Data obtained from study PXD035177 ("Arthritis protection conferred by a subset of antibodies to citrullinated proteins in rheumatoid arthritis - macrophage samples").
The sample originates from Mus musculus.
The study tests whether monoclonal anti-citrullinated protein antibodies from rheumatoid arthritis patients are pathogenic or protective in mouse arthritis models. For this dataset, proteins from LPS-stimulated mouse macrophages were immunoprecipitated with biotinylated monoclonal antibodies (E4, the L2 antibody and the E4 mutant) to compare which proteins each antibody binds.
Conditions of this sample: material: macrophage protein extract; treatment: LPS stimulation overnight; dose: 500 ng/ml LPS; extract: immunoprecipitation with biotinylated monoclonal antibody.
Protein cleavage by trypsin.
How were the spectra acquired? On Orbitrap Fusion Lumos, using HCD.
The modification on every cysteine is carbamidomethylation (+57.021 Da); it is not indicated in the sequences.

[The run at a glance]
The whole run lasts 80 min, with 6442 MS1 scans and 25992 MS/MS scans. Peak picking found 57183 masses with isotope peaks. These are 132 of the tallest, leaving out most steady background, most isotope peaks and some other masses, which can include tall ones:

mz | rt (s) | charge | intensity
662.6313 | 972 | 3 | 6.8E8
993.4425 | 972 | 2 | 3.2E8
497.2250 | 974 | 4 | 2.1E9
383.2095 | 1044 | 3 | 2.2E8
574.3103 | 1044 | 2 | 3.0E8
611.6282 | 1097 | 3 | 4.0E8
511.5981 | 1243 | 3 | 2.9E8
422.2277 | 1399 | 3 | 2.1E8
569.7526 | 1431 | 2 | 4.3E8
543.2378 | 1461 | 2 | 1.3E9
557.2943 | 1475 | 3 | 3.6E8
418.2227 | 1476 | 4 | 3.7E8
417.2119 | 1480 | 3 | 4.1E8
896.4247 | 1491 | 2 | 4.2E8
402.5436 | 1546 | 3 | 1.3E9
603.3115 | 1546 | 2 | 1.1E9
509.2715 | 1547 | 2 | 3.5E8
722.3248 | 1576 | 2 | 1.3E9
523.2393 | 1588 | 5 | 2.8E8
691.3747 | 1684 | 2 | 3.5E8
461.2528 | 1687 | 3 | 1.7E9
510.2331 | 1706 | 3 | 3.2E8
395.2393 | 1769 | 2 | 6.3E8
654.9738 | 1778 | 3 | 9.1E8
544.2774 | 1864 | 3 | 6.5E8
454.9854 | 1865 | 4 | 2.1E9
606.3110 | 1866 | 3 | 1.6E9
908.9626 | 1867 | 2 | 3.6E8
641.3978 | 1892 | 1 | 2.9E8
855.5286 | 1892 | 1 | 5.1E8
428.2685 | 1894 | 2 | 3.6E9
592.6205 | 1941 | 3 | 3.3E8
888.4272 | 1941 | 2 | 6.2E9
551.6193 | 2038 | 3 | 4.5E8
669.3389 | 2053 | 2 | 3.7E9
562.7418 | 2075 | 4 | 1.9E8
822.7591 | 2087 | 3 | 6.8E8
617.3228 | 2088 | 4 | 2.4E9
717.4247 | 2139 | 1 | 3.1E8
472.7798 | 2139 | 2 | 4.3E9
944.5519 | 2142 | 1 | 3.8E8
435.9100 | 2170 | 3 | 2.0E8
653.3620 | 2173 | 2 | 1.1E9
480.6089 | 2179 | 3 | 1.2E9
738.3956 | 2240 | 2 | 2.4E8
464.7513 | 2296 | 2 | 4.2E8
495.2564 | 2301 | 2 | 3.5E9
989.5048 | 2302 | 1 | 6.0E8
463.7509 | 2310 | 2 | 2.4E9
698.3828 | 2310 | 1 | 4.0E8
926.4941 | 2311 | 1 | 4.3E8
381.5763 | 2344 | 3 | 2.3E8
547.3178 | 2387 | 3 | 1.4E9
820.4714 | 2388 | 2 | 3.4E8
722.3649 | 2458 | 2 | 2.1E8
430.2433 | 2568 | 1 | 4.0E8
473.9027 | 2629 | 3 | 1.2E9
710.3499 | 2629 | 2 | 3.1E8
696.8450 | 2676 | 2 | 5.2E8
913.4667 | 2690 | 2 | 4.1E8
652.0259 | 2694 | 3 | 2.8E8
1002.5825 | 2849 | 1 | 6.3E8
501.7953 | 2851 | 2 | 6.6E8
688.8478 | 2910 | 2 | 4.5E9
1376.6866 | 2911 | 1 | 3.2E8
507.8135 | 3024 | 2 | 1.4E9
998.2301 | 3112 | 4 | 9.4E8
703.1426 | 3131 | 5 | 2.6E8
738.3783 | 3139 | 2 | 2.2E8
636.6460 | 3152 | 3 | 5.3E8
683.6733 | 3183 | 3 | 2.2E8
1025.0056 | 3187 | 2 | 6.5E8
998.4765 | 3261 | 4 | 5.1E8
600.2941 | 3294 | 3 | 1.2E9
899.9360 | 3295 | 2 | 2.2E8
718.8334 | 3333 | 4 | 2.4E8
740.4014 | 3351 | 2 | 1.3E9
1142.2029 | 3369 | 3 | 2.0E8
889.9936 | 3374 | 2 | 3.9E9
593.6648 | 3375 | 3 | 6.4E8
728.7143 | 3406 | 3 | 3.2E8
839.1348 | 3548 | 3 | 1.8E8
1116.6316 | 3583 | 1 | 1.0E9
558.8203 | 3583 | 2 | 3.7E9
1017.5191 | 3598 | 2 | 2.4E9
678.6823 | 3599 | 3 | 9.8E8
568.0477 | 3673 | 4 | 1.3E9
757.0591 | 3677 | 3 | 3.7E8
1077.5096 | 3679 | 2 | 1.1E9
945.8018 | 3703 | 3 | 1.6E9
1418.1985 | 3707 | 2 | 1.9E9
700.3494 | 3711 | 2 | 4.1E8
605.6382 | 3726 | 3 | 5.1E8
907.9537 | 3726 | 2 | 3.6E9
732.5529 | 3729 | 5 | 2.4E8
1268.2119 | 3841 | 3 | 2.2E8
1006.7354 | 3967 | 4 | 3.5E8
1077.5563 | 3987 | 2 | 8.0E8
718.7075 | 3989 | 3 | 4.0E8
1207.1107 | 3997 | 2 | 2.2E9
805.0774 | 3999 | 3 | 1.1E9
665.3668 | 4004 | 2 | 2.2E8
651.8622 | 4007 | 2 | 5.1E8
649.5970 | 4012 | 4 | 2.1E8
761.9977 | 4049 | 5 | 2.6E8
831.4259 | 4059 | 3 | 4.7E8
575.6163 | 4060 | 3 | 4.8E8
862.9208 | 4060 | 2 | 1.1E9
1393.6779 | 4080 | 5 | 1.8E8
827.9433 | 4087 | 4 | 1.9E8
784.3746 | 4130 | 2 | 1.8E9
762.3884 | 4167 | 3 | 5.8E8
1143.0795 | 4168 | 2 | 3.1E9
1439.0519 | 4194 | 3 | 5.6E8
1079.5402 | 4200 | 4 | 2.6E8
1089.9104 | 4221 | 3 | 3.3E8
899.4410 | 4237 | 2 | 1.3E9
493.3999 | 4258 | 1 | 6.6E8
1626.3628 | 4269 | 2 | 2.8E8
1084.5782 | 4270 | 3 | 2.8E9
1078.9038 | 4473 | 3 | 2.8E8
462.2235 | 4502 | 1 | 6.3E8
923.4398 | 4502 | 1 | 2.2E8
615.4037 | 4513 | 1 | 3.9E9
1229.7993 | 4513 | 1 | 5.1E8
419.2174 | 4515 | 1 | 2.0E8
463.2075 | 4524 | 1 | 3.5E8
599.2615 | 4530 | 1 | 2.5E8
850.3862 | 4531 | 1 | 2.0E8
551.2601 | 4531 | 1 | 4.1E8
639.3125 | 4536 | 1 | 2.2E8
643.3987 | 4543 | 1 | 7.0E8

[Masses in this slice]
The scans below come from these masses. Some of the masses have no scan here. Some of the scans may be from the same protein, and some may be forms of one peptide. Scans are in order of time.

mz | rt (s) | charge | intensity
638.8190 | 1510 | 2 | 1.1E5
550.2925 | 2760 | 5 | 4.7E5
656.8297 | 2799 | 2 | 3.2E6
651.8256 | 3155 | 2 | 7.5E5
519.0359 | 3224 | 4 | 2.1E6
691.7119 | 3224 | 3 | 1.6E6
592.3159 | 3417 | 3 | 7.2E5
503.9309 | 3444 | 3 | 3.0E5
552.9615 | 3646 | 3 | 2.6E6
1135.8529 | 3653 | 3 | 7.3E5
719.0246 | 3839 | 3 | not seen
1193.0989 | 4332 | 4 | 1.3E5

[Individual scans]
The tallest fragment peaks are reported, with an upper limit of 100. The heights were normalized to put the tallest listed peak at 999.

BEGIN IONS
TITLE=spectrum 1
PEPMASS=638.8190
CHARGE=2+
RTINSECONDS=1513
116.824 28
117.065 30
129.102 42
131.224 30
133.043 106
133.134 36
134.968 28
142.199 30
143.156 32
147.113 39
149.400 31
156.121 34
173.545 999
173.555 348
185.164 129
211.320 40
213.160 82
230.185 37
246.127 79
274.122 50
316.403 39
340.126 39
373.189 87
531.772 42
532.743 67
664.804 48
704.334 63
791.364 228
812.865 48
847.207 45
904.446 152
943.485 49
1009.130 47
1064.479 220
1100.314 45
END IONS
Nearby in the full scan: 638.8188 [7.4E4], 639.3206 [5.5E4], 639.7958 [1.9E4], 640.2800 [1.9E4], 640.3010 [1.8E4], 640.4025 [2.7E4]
Peptide: VLCLSSQNNNK 99%
Peak labels: 129.102 -> y1-H2O | 133.043 -> C(cam) immonium | 147.113 -> y1 | 185.164 -> a2 | 213.160 -> b2 | 373.189 -> b3 | 532.743 -> y9^2 | 704.334 -> y6 | 791.364 -> y7 | 904.446 -> y8 | 1064.479 -> y9

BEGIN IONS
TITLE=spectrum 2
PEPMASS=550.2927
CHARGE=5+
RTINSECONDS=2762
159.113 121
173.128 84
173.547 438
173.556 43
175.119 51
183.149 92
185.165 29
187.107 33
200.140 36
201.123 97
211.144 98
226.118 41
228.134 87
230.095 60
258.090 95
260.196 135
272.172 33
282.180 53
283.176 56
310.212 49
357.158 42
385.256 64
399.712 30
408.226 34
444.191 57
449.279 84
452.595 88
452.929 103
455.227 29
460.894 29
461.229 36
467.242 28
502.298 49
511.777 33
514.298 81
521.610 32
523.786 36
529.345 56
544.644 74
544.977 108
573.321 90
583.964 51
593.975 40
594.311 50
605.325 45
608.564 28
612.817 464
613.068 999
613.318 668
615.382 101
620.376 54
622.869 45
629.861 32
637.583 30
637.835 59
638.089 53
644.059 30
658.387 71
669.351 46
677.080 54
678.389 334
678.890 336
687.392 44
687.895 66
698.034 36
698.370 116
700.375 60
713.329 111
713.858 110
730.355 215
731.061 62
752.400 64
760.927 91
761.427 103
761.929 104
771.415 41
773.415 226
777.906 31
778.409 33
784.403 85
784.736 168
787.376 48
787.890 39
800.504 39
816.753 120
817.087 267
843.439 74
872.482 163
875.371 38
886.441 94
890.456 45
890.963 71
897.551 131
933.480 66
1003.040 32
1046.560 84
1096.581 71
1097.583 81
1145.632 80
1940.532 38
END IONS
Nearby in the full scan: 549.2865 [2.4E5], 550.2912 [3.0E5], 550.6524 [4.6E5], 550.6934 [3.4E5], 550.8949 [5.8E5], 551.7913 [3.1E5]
Peptide: LSVPCVSPKPQKPWEKDAWEIPR 90%
Peak labels: 173.128 -> a2 | 175.119 -> y1 | 201.123 -> b2 | 272.172 -> y2 | 282.180 -> b3-H2O | 385.256 -> y3 | 514.298 -> y4 | 593.975 -> y14^3 | 594.311 -> y14^3+i | 698.034 -> y17^3 | 700.375 -> y5 | 713.858 -> y11^2 | 731.061 -> y18^3 | 771.415 -> y6 | 777.906 -> y12^2 | 778.409 -> y12^2+i | 784.403 -> y19^3 | 784.736 -> y19^3+i | 816.753 -> y20^3 | 817.087 -> y20^3+i | 886.441 -> y7 | 890.456 -> y14^2 | 890.963 -> y14^2+i | 1003.040 -> y16^2 | 1046.560 -> y17^2
Probably mixed in: GGIVDEGALLR (2+), giving 228.134 -> b3 | 529.345 -> y5 | 658.387 -> y6 | 773.415 -> y7 | 872.482 -> y8

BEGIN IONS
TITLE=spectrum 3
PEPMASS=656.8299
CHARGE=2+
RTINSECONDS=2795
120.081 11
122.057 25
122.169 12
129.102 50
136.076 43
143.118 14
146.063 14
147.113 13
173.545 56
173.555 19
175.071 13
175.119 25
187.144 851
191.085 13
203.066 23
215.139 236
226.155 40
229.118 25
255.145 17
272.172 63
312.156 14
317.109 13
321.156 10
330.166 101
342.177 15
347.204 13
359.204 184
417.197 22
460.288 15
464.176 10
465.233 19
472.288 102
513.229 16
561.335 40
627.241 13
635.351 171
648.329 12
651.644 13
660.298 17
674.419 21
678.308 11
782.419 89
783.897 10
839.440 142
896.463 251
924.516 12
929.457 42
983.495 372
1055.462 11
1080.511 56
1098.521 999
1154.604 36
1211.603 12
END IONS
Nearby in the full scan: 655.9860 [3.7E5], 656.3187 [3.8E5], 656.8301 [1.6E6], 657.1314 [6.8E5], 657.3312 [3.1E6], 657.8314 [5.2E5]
Peptide: TLDSGGFYISPR 99%
Peak labels: 120.081 -> F immonium | 136.076 -> Y immonium | 175.071 -> internal DS-CO | 175.119 -> y1 | 187.144 -> a2 | 203.066 -> internal DS | 215.139 -> b2 | 229.118 -> internal LD | 255.145 -> y2-NH3 | 272.172 -> y2 | 312.156 -> b3-H2O | 317.109 -> internal DSGG | 330.166 -> b3 | 342.177 -> y3-NH3 | 359.204 -> y3 | 417.197 -> b4 | 472.288 -> y4 | 513.229 -> b6-H2O | 635.351 -> y5 | 660.298 -> b7-H2O | 678.308 -> b7 | 782.419 -> y6 | 839.440 -> y7 | 896.463 -> y8 | 983.495 -> y9 | 1080.511 -> y10-H2O | 1098.521 -> y10 | 1211.603 -> y11

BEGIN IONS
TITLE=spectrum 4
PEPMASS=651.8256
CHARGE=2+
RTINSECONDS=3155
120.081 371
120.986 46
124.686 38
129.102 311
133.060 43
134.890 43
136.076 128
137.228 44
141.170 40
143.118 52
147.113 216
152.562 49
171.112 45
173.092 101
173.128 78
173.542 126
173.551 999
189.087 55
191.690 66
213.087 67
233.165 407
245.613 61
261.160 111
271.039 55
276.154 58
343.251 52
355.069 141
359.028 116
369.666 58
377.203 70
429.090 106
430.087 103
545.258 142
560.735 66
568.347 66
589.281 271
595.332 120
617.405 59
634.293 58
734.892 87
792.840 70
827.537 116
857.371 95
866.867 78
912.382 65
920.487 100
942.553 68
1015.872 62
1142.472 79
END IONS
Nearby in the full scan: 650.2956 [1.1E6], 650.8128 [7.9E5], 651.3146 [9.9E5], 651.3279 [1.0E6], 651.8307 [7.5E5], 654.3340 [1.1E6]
Peptide: unknown

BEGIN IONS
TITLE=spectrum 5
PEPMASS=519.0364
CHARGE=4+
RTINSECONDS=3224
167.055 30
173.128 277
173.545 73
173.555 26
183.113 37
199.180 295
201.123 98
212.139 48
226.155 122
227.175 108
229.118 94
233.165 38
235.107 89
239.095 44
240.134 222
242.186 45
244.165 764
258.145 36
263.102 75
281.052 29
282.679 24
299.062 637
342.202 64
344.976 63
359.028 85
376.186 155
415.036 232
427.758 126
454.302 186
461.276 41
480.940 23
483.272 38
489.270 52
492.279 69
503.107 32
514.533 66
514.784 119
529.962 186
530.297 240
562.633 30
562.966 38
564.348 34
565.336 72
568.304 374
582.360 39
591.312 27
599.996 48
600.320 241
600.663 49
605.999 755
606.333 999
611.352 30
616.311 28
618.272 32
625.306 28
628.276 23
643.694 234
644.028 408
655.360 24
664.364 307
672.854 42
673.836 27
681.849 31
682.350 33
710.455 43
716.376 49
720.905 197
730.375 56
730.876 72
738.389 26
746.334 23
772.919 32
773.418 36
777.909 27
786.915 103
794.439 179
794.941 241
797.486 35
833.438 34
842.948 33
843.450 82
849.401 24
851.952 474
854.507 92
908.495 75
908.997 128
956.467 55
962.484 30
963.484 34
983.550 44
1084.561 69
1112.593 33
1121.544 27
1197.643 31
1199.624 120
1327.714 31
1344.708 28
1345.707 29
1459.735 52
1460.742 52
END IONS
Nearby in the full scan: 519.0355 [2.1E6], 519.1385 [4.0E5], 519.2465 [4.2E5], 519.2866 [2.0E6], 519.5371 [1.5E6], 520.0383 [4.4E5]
Peptide: GSLLDFLKSEEGSKQPLPK 99%
Peak labels: 173.128 -> internal SL-CO | 183.113 -> internal SL-H2O | 199.180 -> internal LL-CO | 201.123 -> internal SL | 226.155 -> y2-H2O | 227.175 -> internal LL | 229.118 -> internal LD | 235.107 -> internal DF-CO | 240.134 -> b3-H2O | 242.186 -> internal LK | 244.165 -> y2 | 258.145 -> b3 | 263.102 -> internal DF | 342.202 -> internal LLD | 376.186 -> internal LDF | 427.758 -> y8^2 | 454.302 -> y4 | 480.940 -> y13^3 | 483.272 -> y9-H2O^2 | 489.270 -> internal LLDF | 492.279 -> y9^2 | 514.533 -> prec-H2O^4 | 514.784 -> prec-NH3^4 | 529.962 -> y14^3 | 530.297 -> y14^3+i | 565.336 -> y5-NH3 | 568.304 -> y15^3 | 582.360 -> y5 | 591.312 -> y11-H2O^2 | 600.320 -> y11^2 | 605.999 -> y16^3 | 606.333 -> y16^3+i | 643.694 -> y17^3 | 644.028 -> y17^3+i | 655.360 -> y12-H2O^2 | 664.364 -> y12^2 | 710.455 -> y6 | 720.905 -> y13^2 | 794.439 -> y14^2 | 794.941 -> y14^2+i | 797.486 -> y7 | 842.948 -> y15-H2O^2 | 851.952 -> y15^2 | 854.507 -> y8 | 908.495 -> y16^2 | 908.997 -> y16^2+i | 983.550 -> y9 | 1112.593 -> y10 | 1199.624 -> y11 | 1327.714 -> y12

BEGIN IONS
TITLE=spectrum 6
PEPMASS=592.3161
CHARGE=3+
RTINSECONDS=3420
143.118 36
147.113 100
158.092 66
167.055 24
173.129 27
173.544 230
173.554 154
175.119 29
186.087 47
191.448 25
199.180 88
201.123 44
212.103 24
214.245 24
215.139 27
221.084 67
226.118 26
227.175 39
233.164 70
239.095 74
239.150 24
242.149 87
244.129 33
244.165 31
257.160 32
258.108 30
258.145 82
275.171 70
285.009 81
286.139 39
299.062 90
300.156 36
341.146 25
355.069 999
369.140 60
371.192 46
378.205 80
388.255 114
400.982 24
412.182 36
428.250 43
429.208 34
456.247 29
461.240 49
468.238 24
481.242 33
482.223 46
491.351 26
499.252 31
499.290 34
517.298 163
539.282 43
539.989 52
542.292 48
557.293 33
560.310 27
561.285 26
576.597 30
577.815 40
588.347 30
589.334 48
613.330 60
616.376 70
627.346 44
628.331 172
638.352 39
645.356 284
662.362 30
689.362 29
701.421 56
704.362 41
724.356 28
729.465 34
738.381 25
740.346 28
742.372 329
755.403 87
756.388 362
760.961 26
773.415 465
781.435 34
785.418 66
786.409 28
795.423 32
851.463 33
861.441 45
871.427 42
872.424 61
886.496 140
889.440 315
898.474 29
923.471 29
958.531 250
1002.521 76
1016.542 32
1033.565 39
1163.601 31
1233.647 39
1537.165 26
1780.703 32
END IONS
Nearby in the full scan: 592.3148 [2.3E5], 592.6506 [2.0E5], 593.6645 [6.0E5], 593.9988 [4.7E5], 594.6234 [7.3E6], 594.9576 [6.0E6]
Peptide: NADKIAEFLQQELQK 99%
Peak labels: 147.113 -> y1 | 158.092 -> a2 | 186.087 -> b2 | 242.149 -> internal LQ | 244.129 -> internal DK | 257.160 -> y2-H2O | 258.108 -> internal QE | 258.145 -> y2-NH3 | 275.171 -> y2 | 371.192 -> internal QEL | 378.205 -> y6-H2O^2 | 388.255 -> y3 | 412.182 -> b4-NH3 | 428.250 -> internal ADKI | 429.208 -> b4 | 461.240 -> internal IAEF | 499.252 -> internal LQQE | 499.290 -> y4-H2O | 517.298 -> y4 | 542.292 -> b5 | 613.330 -> b6 | 627.346 -> y5-H2O | 628.331 -> y5-NH3 | 645.356 -> y5 | 724.356 -> b7-H2O | 742.372 -> b7 | 755.403 -> y6-H2O | 756.388 -> y6-NH3 | 773.415 -> y6 | 795.423 -> y13^2 | 861.441 -> a8 | 871.427 -> b8-H2O | 886.496 -> y7 | 889.440 -> b8 | 1002.521 -> b9 | 1016.542 -> y8-NH3 | 1033.565 -> y8 | 1233.647 -> y10

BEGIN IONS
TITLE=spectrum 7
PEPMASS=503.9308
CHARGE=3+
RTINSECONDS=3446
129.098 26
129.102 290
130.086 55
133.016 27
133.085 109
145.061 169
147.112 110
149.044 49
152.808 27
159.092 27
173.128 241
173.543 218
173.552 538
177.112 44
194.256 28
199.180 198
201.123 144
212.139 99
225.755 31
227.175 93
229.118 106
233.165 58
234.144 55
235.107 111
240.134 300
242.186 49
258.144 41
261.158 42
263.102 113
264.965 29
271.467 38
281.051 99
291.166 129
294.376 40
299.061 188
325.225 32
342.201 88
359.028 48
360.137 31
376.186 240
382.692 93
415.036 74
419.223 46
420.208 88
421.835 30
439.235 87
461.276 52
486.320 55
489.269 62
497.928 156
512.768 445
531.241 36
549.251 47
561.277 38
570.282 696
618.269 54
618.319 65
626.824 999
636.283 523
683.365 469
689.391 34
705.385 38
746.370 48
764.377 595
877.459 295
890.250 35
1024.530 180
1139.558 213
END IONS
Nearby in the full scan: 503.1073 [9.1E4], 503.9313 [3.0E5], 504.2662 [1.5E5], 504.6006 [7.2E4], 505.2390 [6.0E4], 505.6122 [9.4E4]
Relative to scan 5, this peptide measures about 563.35 Da lighter. The peaks in common include scan 5's b3. Shifted by that mass: scan 5's y6 to 147.112 (y1 here), y7 to 234.144 (y2 here), y8 to 291.166 (y3 here), y9 to 420.208 (y4 here), y10 to 549.251 (y5 here).
Peptide: GSLLDFLKSEEGSK 99%
Peak labels: 129.102 -> y1-H2O | 130.086 -> y1-NH3 | 145.061 -> b2 | 147.112 -> y1 | 173.128 -> internal SL-CO | 199.180 -> internal LL-CO | 201.123 -> internal SL | 227.175 -> internal LL | 229.118 -> internal LD | 233.165 -> internal FL-CO | 234.144 -> y2 | 235.107 -> internal DF-CO | 240.134 -> b3-H2O | 242.186 -> internal LK | 258.144 -> b3 | 261.158 -> internal FL | 263.102 -> internal DF | 291.166 -> y3 | 342.201 -> internal LLD | 376.186 -> internal LDF | 382.692 -> y7^2 | 420.208 -> y4 | 439.235 -> y8^2 | 489.269 -> internal LLDF | 497.928 -> prec-H2O^3 | 512.768 -> y9^2 | 531.241 -> y5-H2O | 549.251 -> y5 | 561.277 -> y10-H2O^2 | 570.282 -> y10^2 | 618.269 -> y6-H2O | 626.824 -> y11^2 | 636.283 -> y6 | 683.365 -> y12^2 | 746.370 -> y7-H2O | 764.377 -> y7 | 877.459 -> y8 | 1024.530 -> y9 | 1139.558 -> y10

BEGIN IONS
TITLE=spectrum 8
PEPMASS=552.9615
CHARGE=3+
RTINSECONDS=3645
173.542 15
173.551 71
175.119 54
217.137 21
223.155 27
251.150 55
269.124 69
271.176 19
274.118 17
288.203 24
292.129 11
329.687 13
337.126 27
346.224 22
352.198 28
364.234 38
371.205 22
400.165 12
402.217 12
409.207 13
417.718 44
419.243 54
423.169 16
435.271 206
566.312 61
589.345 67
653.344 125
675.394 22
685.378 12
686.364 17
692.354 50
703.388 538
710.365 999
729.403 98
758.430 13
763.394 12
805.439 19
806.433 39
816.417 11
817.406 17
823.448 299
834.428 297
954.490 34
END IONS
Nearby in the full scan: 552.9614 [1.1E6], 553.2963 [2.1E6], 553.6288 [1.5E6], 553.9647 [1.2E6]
Peptide: HLLAPGNMLGSFMIR 99%
Peak labels: 175.119 -> y1 | 223.155 -> a2 | 251.150 -> b2 | 269.124 -> internal PGN | 271.176 -> y2-NH3 | 274.118 -> internal GSF-H2O | 288.203 -> y2 | 292.129 -> internal GSF | 346.224 -> b3-H2O | 352.198 -> b7^2 | 364.234 -> b3 | 400.165 -> internal PGNM | 402.217 -> y3-NH3 | 409.207 -> b8-NH3^2 | 417.718 -> b8^2 | 419.243 -> y3 | 423.169 -> internal GSFM | 435.271 -> b4 | 566.312 -> y4 | 589.345 -> b6 | 653.344 -> y5 | 675.394 -> a7 | 685.378 -> b7-H2O | 686.364 -> b7-NH3 | 692.354 -> y6-H2O | 703.388 -> b7 | 710.365 -> y6 | 805.439 -> y7-H2O | 806.433 -> a8 | 816.417 -> b8-H2O | 817.406 -> b8-NH3 | 823.448 -> y7 | 834.428 -> b8 | 954.490 -> y8

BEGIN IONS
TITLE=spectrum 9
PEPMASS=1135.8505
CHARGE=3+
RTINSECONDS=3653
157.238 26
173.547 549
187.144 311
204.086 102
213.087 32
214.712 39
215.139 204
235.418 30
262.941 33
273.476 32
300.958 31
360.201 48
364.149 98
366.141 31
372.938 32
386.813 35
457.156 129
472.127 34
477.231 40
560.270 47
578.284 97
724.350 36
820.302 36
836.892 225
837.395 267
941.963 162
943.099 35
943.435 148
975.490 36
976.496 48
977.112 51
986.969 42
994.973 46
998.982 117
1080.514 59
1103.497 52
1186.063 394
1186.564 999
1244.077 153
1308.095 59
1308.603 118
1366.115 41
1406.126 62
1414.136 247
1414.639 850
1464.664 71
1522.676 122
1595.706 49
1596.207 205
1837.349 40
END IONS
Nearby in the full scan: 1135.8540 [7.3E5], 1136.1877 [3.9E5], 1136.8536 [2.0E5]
Peptide: TIFDTPDEDPN[Deamidated]YNPLPEERPGGFAWGEGQR 85%
Peak labels: 187.144 -> a2 | 213.087 -> internal PD | 215.139 -> b2 | 360.201 -> y3 | 364.149 -> internal FDT | 457.156 -> internal PDED | 477.231 -> b4 | 560.270 -> b5-H2O | 578.284 -> b5 | 836.892 -> y15^2 | 837.395 -> y15^2+i | 941.963 -> y17^2 | 998.982 -> y18^2 | 1080.514 -> y19^2 | 1186.564 -> y21^2 | 1244.077 -> y22^2 | 1308.603 -> y23^2 | 1366.115 -> y24^2 | 1406.126 -> y25-NH3^2 | 1414.639 -> y25^2 | 1522.676 -> y27^2 | 1596.207 -> y28^2

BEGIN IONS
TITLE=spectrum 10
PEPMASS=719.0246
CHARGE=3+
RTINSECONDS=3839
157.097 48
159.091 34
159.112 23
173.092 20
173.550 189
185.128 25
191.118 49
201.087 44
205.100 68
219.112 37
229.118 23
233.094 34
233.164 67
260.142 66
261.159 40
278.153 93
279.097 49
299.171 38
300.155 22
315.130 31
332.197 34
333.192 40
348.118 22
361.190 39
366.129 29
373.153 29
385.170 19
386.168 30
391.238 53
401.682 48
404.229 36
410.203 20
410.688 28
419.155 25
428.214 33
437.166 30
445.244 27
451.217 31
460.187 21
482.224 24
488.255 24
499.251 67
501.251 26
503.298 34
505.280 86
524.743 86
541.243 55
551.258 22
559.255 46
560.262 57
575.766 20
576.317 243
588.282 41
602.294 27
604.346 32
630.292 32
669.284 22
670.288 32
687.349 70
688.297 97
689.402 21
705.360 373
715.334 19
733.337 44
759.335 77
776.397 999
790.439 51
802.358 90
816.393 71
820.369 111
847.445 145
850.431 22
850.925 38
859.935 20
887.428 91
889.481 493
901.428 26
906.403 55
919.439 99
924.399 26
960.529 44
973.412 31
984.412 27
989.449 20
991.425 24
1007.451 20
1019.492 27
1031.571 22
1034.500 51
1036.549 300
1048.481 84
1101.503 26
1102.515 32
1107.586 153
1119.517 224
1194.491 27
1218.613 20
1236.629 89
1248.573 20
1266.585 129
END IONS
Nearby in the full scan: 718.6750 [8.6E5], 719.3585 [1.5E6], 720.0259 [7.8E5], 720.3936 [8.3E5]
Peptide: TMKPGSMSVEAFLAEANLMK 99%
Peak labels: 173.092 -> internal EA-CO | 185.128 -> internal LA | 191.118 -> internal AF-CO | 201.087 -> internal EA | 205.100 -> a2 | 219.112 -> internal AF | 229.118 -> internal VE | 233.094 -> b2 | 233.164 -> internal FL-CO | 260.142 -> y2-H2O | 261.159 -> internal FL | 278.153 -> y2 | 299.171 -> internal ANL | 300.155 -> internal VEA | 315.130 -> internal EAN | 332.197 -> internal AFL | 333.192 -> a3 | 361.190 -> b3 | 373.153 -> internal PGSM | 386.168 -> internal AEAN | 391.238 -> y3 | 401.682 -> b8-H2O^2 | 410.688 -> b8^2 | 428.214 -> internal EANL | 445.244 -> y8^2 | 451.217 -> b9-H2O^2 | 460.187 -> internal PGSMS | 488.255 -> y4-NH3 | 505.280 -> y4 | 524.743 -> b10^2 | 551.258 -> b11-H2O^2 | 559.255 -> internal PGSMSV | 560.262 -> b11^2 | 576.317 -> y5 | 602.294 -> b6 | 687.349 -> y6-H2O | 705.360 -> y6 | 733.337 -> b7 | 776.397 -> y7 | 802.358 -> b8-H2O | 820.369 -> b8 | 889.481 -> y8 | 901.428 -> b9-H2O | 919.439 -> b9 | 1036.549 -> y9 | 1048.481 -> b10 | 1101.503 -> b11-H2O | 1102.515 -> b11-H2O+i | 1107.586 -> y10 | 1119.517 -> b11 | 1218.613 -> y11-H2O | 1236.629 -> y11 | 1248.573 -> b12-H2O | 1266.585 -> b12
Probably mixed in: YDSAPATDGSGTALGWTVAWK (3+), giving 279.097 -> b2 | 366.129 -> b3 | 404.229 -> y3 | 437.166 -> b4 | 503.298 -> y4 | 604.346 -> y5 | 847.445 -> y7 | 960.529 -> y8 | 1031.571 -> y9 | 1194.491 -> b13

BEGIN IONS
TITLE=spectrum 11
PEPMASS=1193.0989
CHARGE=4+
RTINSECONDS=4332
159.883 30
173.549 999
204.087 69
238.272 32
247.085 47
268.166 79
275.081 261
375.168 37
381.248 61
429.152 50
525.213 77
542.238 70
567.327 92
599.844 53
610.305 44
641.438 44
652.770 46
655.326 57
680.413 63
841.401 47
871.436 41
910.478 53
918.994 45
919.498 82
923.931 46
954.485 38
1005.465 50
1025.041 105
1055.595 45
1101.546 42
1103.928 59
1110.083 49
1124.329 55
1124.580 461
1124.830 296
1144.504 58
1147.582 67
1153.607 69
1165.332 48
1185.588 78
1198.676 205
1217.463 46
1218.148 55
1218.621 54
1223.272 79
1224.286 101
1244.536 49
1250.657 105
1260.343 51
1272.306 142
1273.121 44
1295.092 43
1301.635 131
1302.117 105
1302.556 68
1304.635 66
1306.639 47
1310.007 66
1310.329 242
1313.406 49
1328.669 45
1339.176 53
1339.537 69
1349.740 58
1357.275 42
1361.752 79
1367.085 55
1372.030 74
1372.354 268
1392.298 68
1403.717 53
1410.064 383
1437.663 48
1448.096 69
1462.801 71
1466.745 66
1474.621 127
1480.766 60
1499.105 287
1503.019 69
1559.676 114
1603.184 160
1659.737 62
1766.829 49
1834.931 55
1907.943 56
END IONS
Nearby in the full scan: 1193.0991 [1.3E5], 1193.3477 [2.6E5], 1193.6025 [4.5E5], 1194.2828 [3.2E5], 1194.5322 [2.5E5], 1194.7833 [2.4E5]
Peptide: NCPGILWIFLDYFQTSHLQESGLPDFSLQYPKEELTQVVR picked at isotope +1 90%
Peak labels: 247.085 -> a2 | 268.166 -> internal PGI | 275.081 -> b2 | 381.248 -> internal PGIL | 429.152 -> b4 | 525.213 -> b5-NH3 | 542.238 -> b5 | 567.327 -> internal PGILW | 599.844 -> y10^2 | 655.326 -> b6 | 680.413 -> internal PGILWI | 841.401 -> b7 | 910.478 -> y15-NH3^2 | 918.994 -> y15^2 | 919.498 -> y15^2+i | 954.485 -> b8 | 1025.041 -> y17^2 | 1101.546 -> b9 | 1110.083 -> y19^2 | 1124.329 -> y38^4 | 1124.580 -> y38^4+i | 1124.830 -> y38^4+2i | 1153.607 -> y20^2 | 1185.588 -> y30^3 | 1198.676 -> y10 | 1218.148 -> y21^2 | 1223.272 -> y31^3 | 1272.306 -> y32^3 | 1295.092 -> b22-H2O^2 | 1310.007 -> y33^3 | 1361.752 -> y11 | 1372.030 -> y34^3 | 1372.354 -> y34^3+i | 1907.943 -> y32^2

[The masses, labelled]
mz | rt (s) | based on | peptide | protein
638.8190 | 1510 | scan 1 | VLCLSSQNNNK | Slfn9
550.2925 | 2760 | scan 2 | LSVPCVSPKPQKPWEKDAWEIPR | Hck
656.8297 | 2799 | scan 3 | TLDSGGFYISPR | Hck
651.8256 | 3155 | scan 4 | unassigned | -
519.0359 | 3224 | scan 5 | GSLLDFLKSEEGSKQPLPK | Hck
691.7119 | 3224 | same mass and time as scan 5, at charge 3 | GSLLDFLKSEEGSKQPLPK | Hck
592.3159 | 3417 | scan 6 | NADKIAEFLQQELQK | Slfn9
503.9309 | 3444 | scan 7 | GSLLDFLKSEEGSK | Hck
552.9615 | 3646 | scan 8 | HLLAPGNMLGSFMIR | Hck
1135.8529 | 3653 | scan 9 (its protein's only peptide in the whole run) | TIFDTPDEDPN[Deamidated]YNPLPEERPGGFAWGEGQR | Derl2 (rests on one peptide)
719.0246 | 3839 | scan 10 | TMKPGSMSVEAFLAEANLMK | Hck
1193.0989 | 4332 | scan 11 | NCPGILWIFLDYFQTSHLQESGLPDFSLQYPKEELTQVVR picked at isotope +1 | Slfn9

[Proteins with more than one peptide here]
- Scans 1, 6 and 11: 3 peptides of Schlafen family member 9 (Slfn9, B1ARD6). These scans cover residues 514-524 and 695-749 of its 910 residues.
- Scans 2, 3, 5, 7, 8 and 10: 6 peptides of Tyrosine-protein kinase HCK (Hck, P08103). These scans cover residues 155-169, 200-211, 235-257, 289-308 and 337-355 of its 524 residues.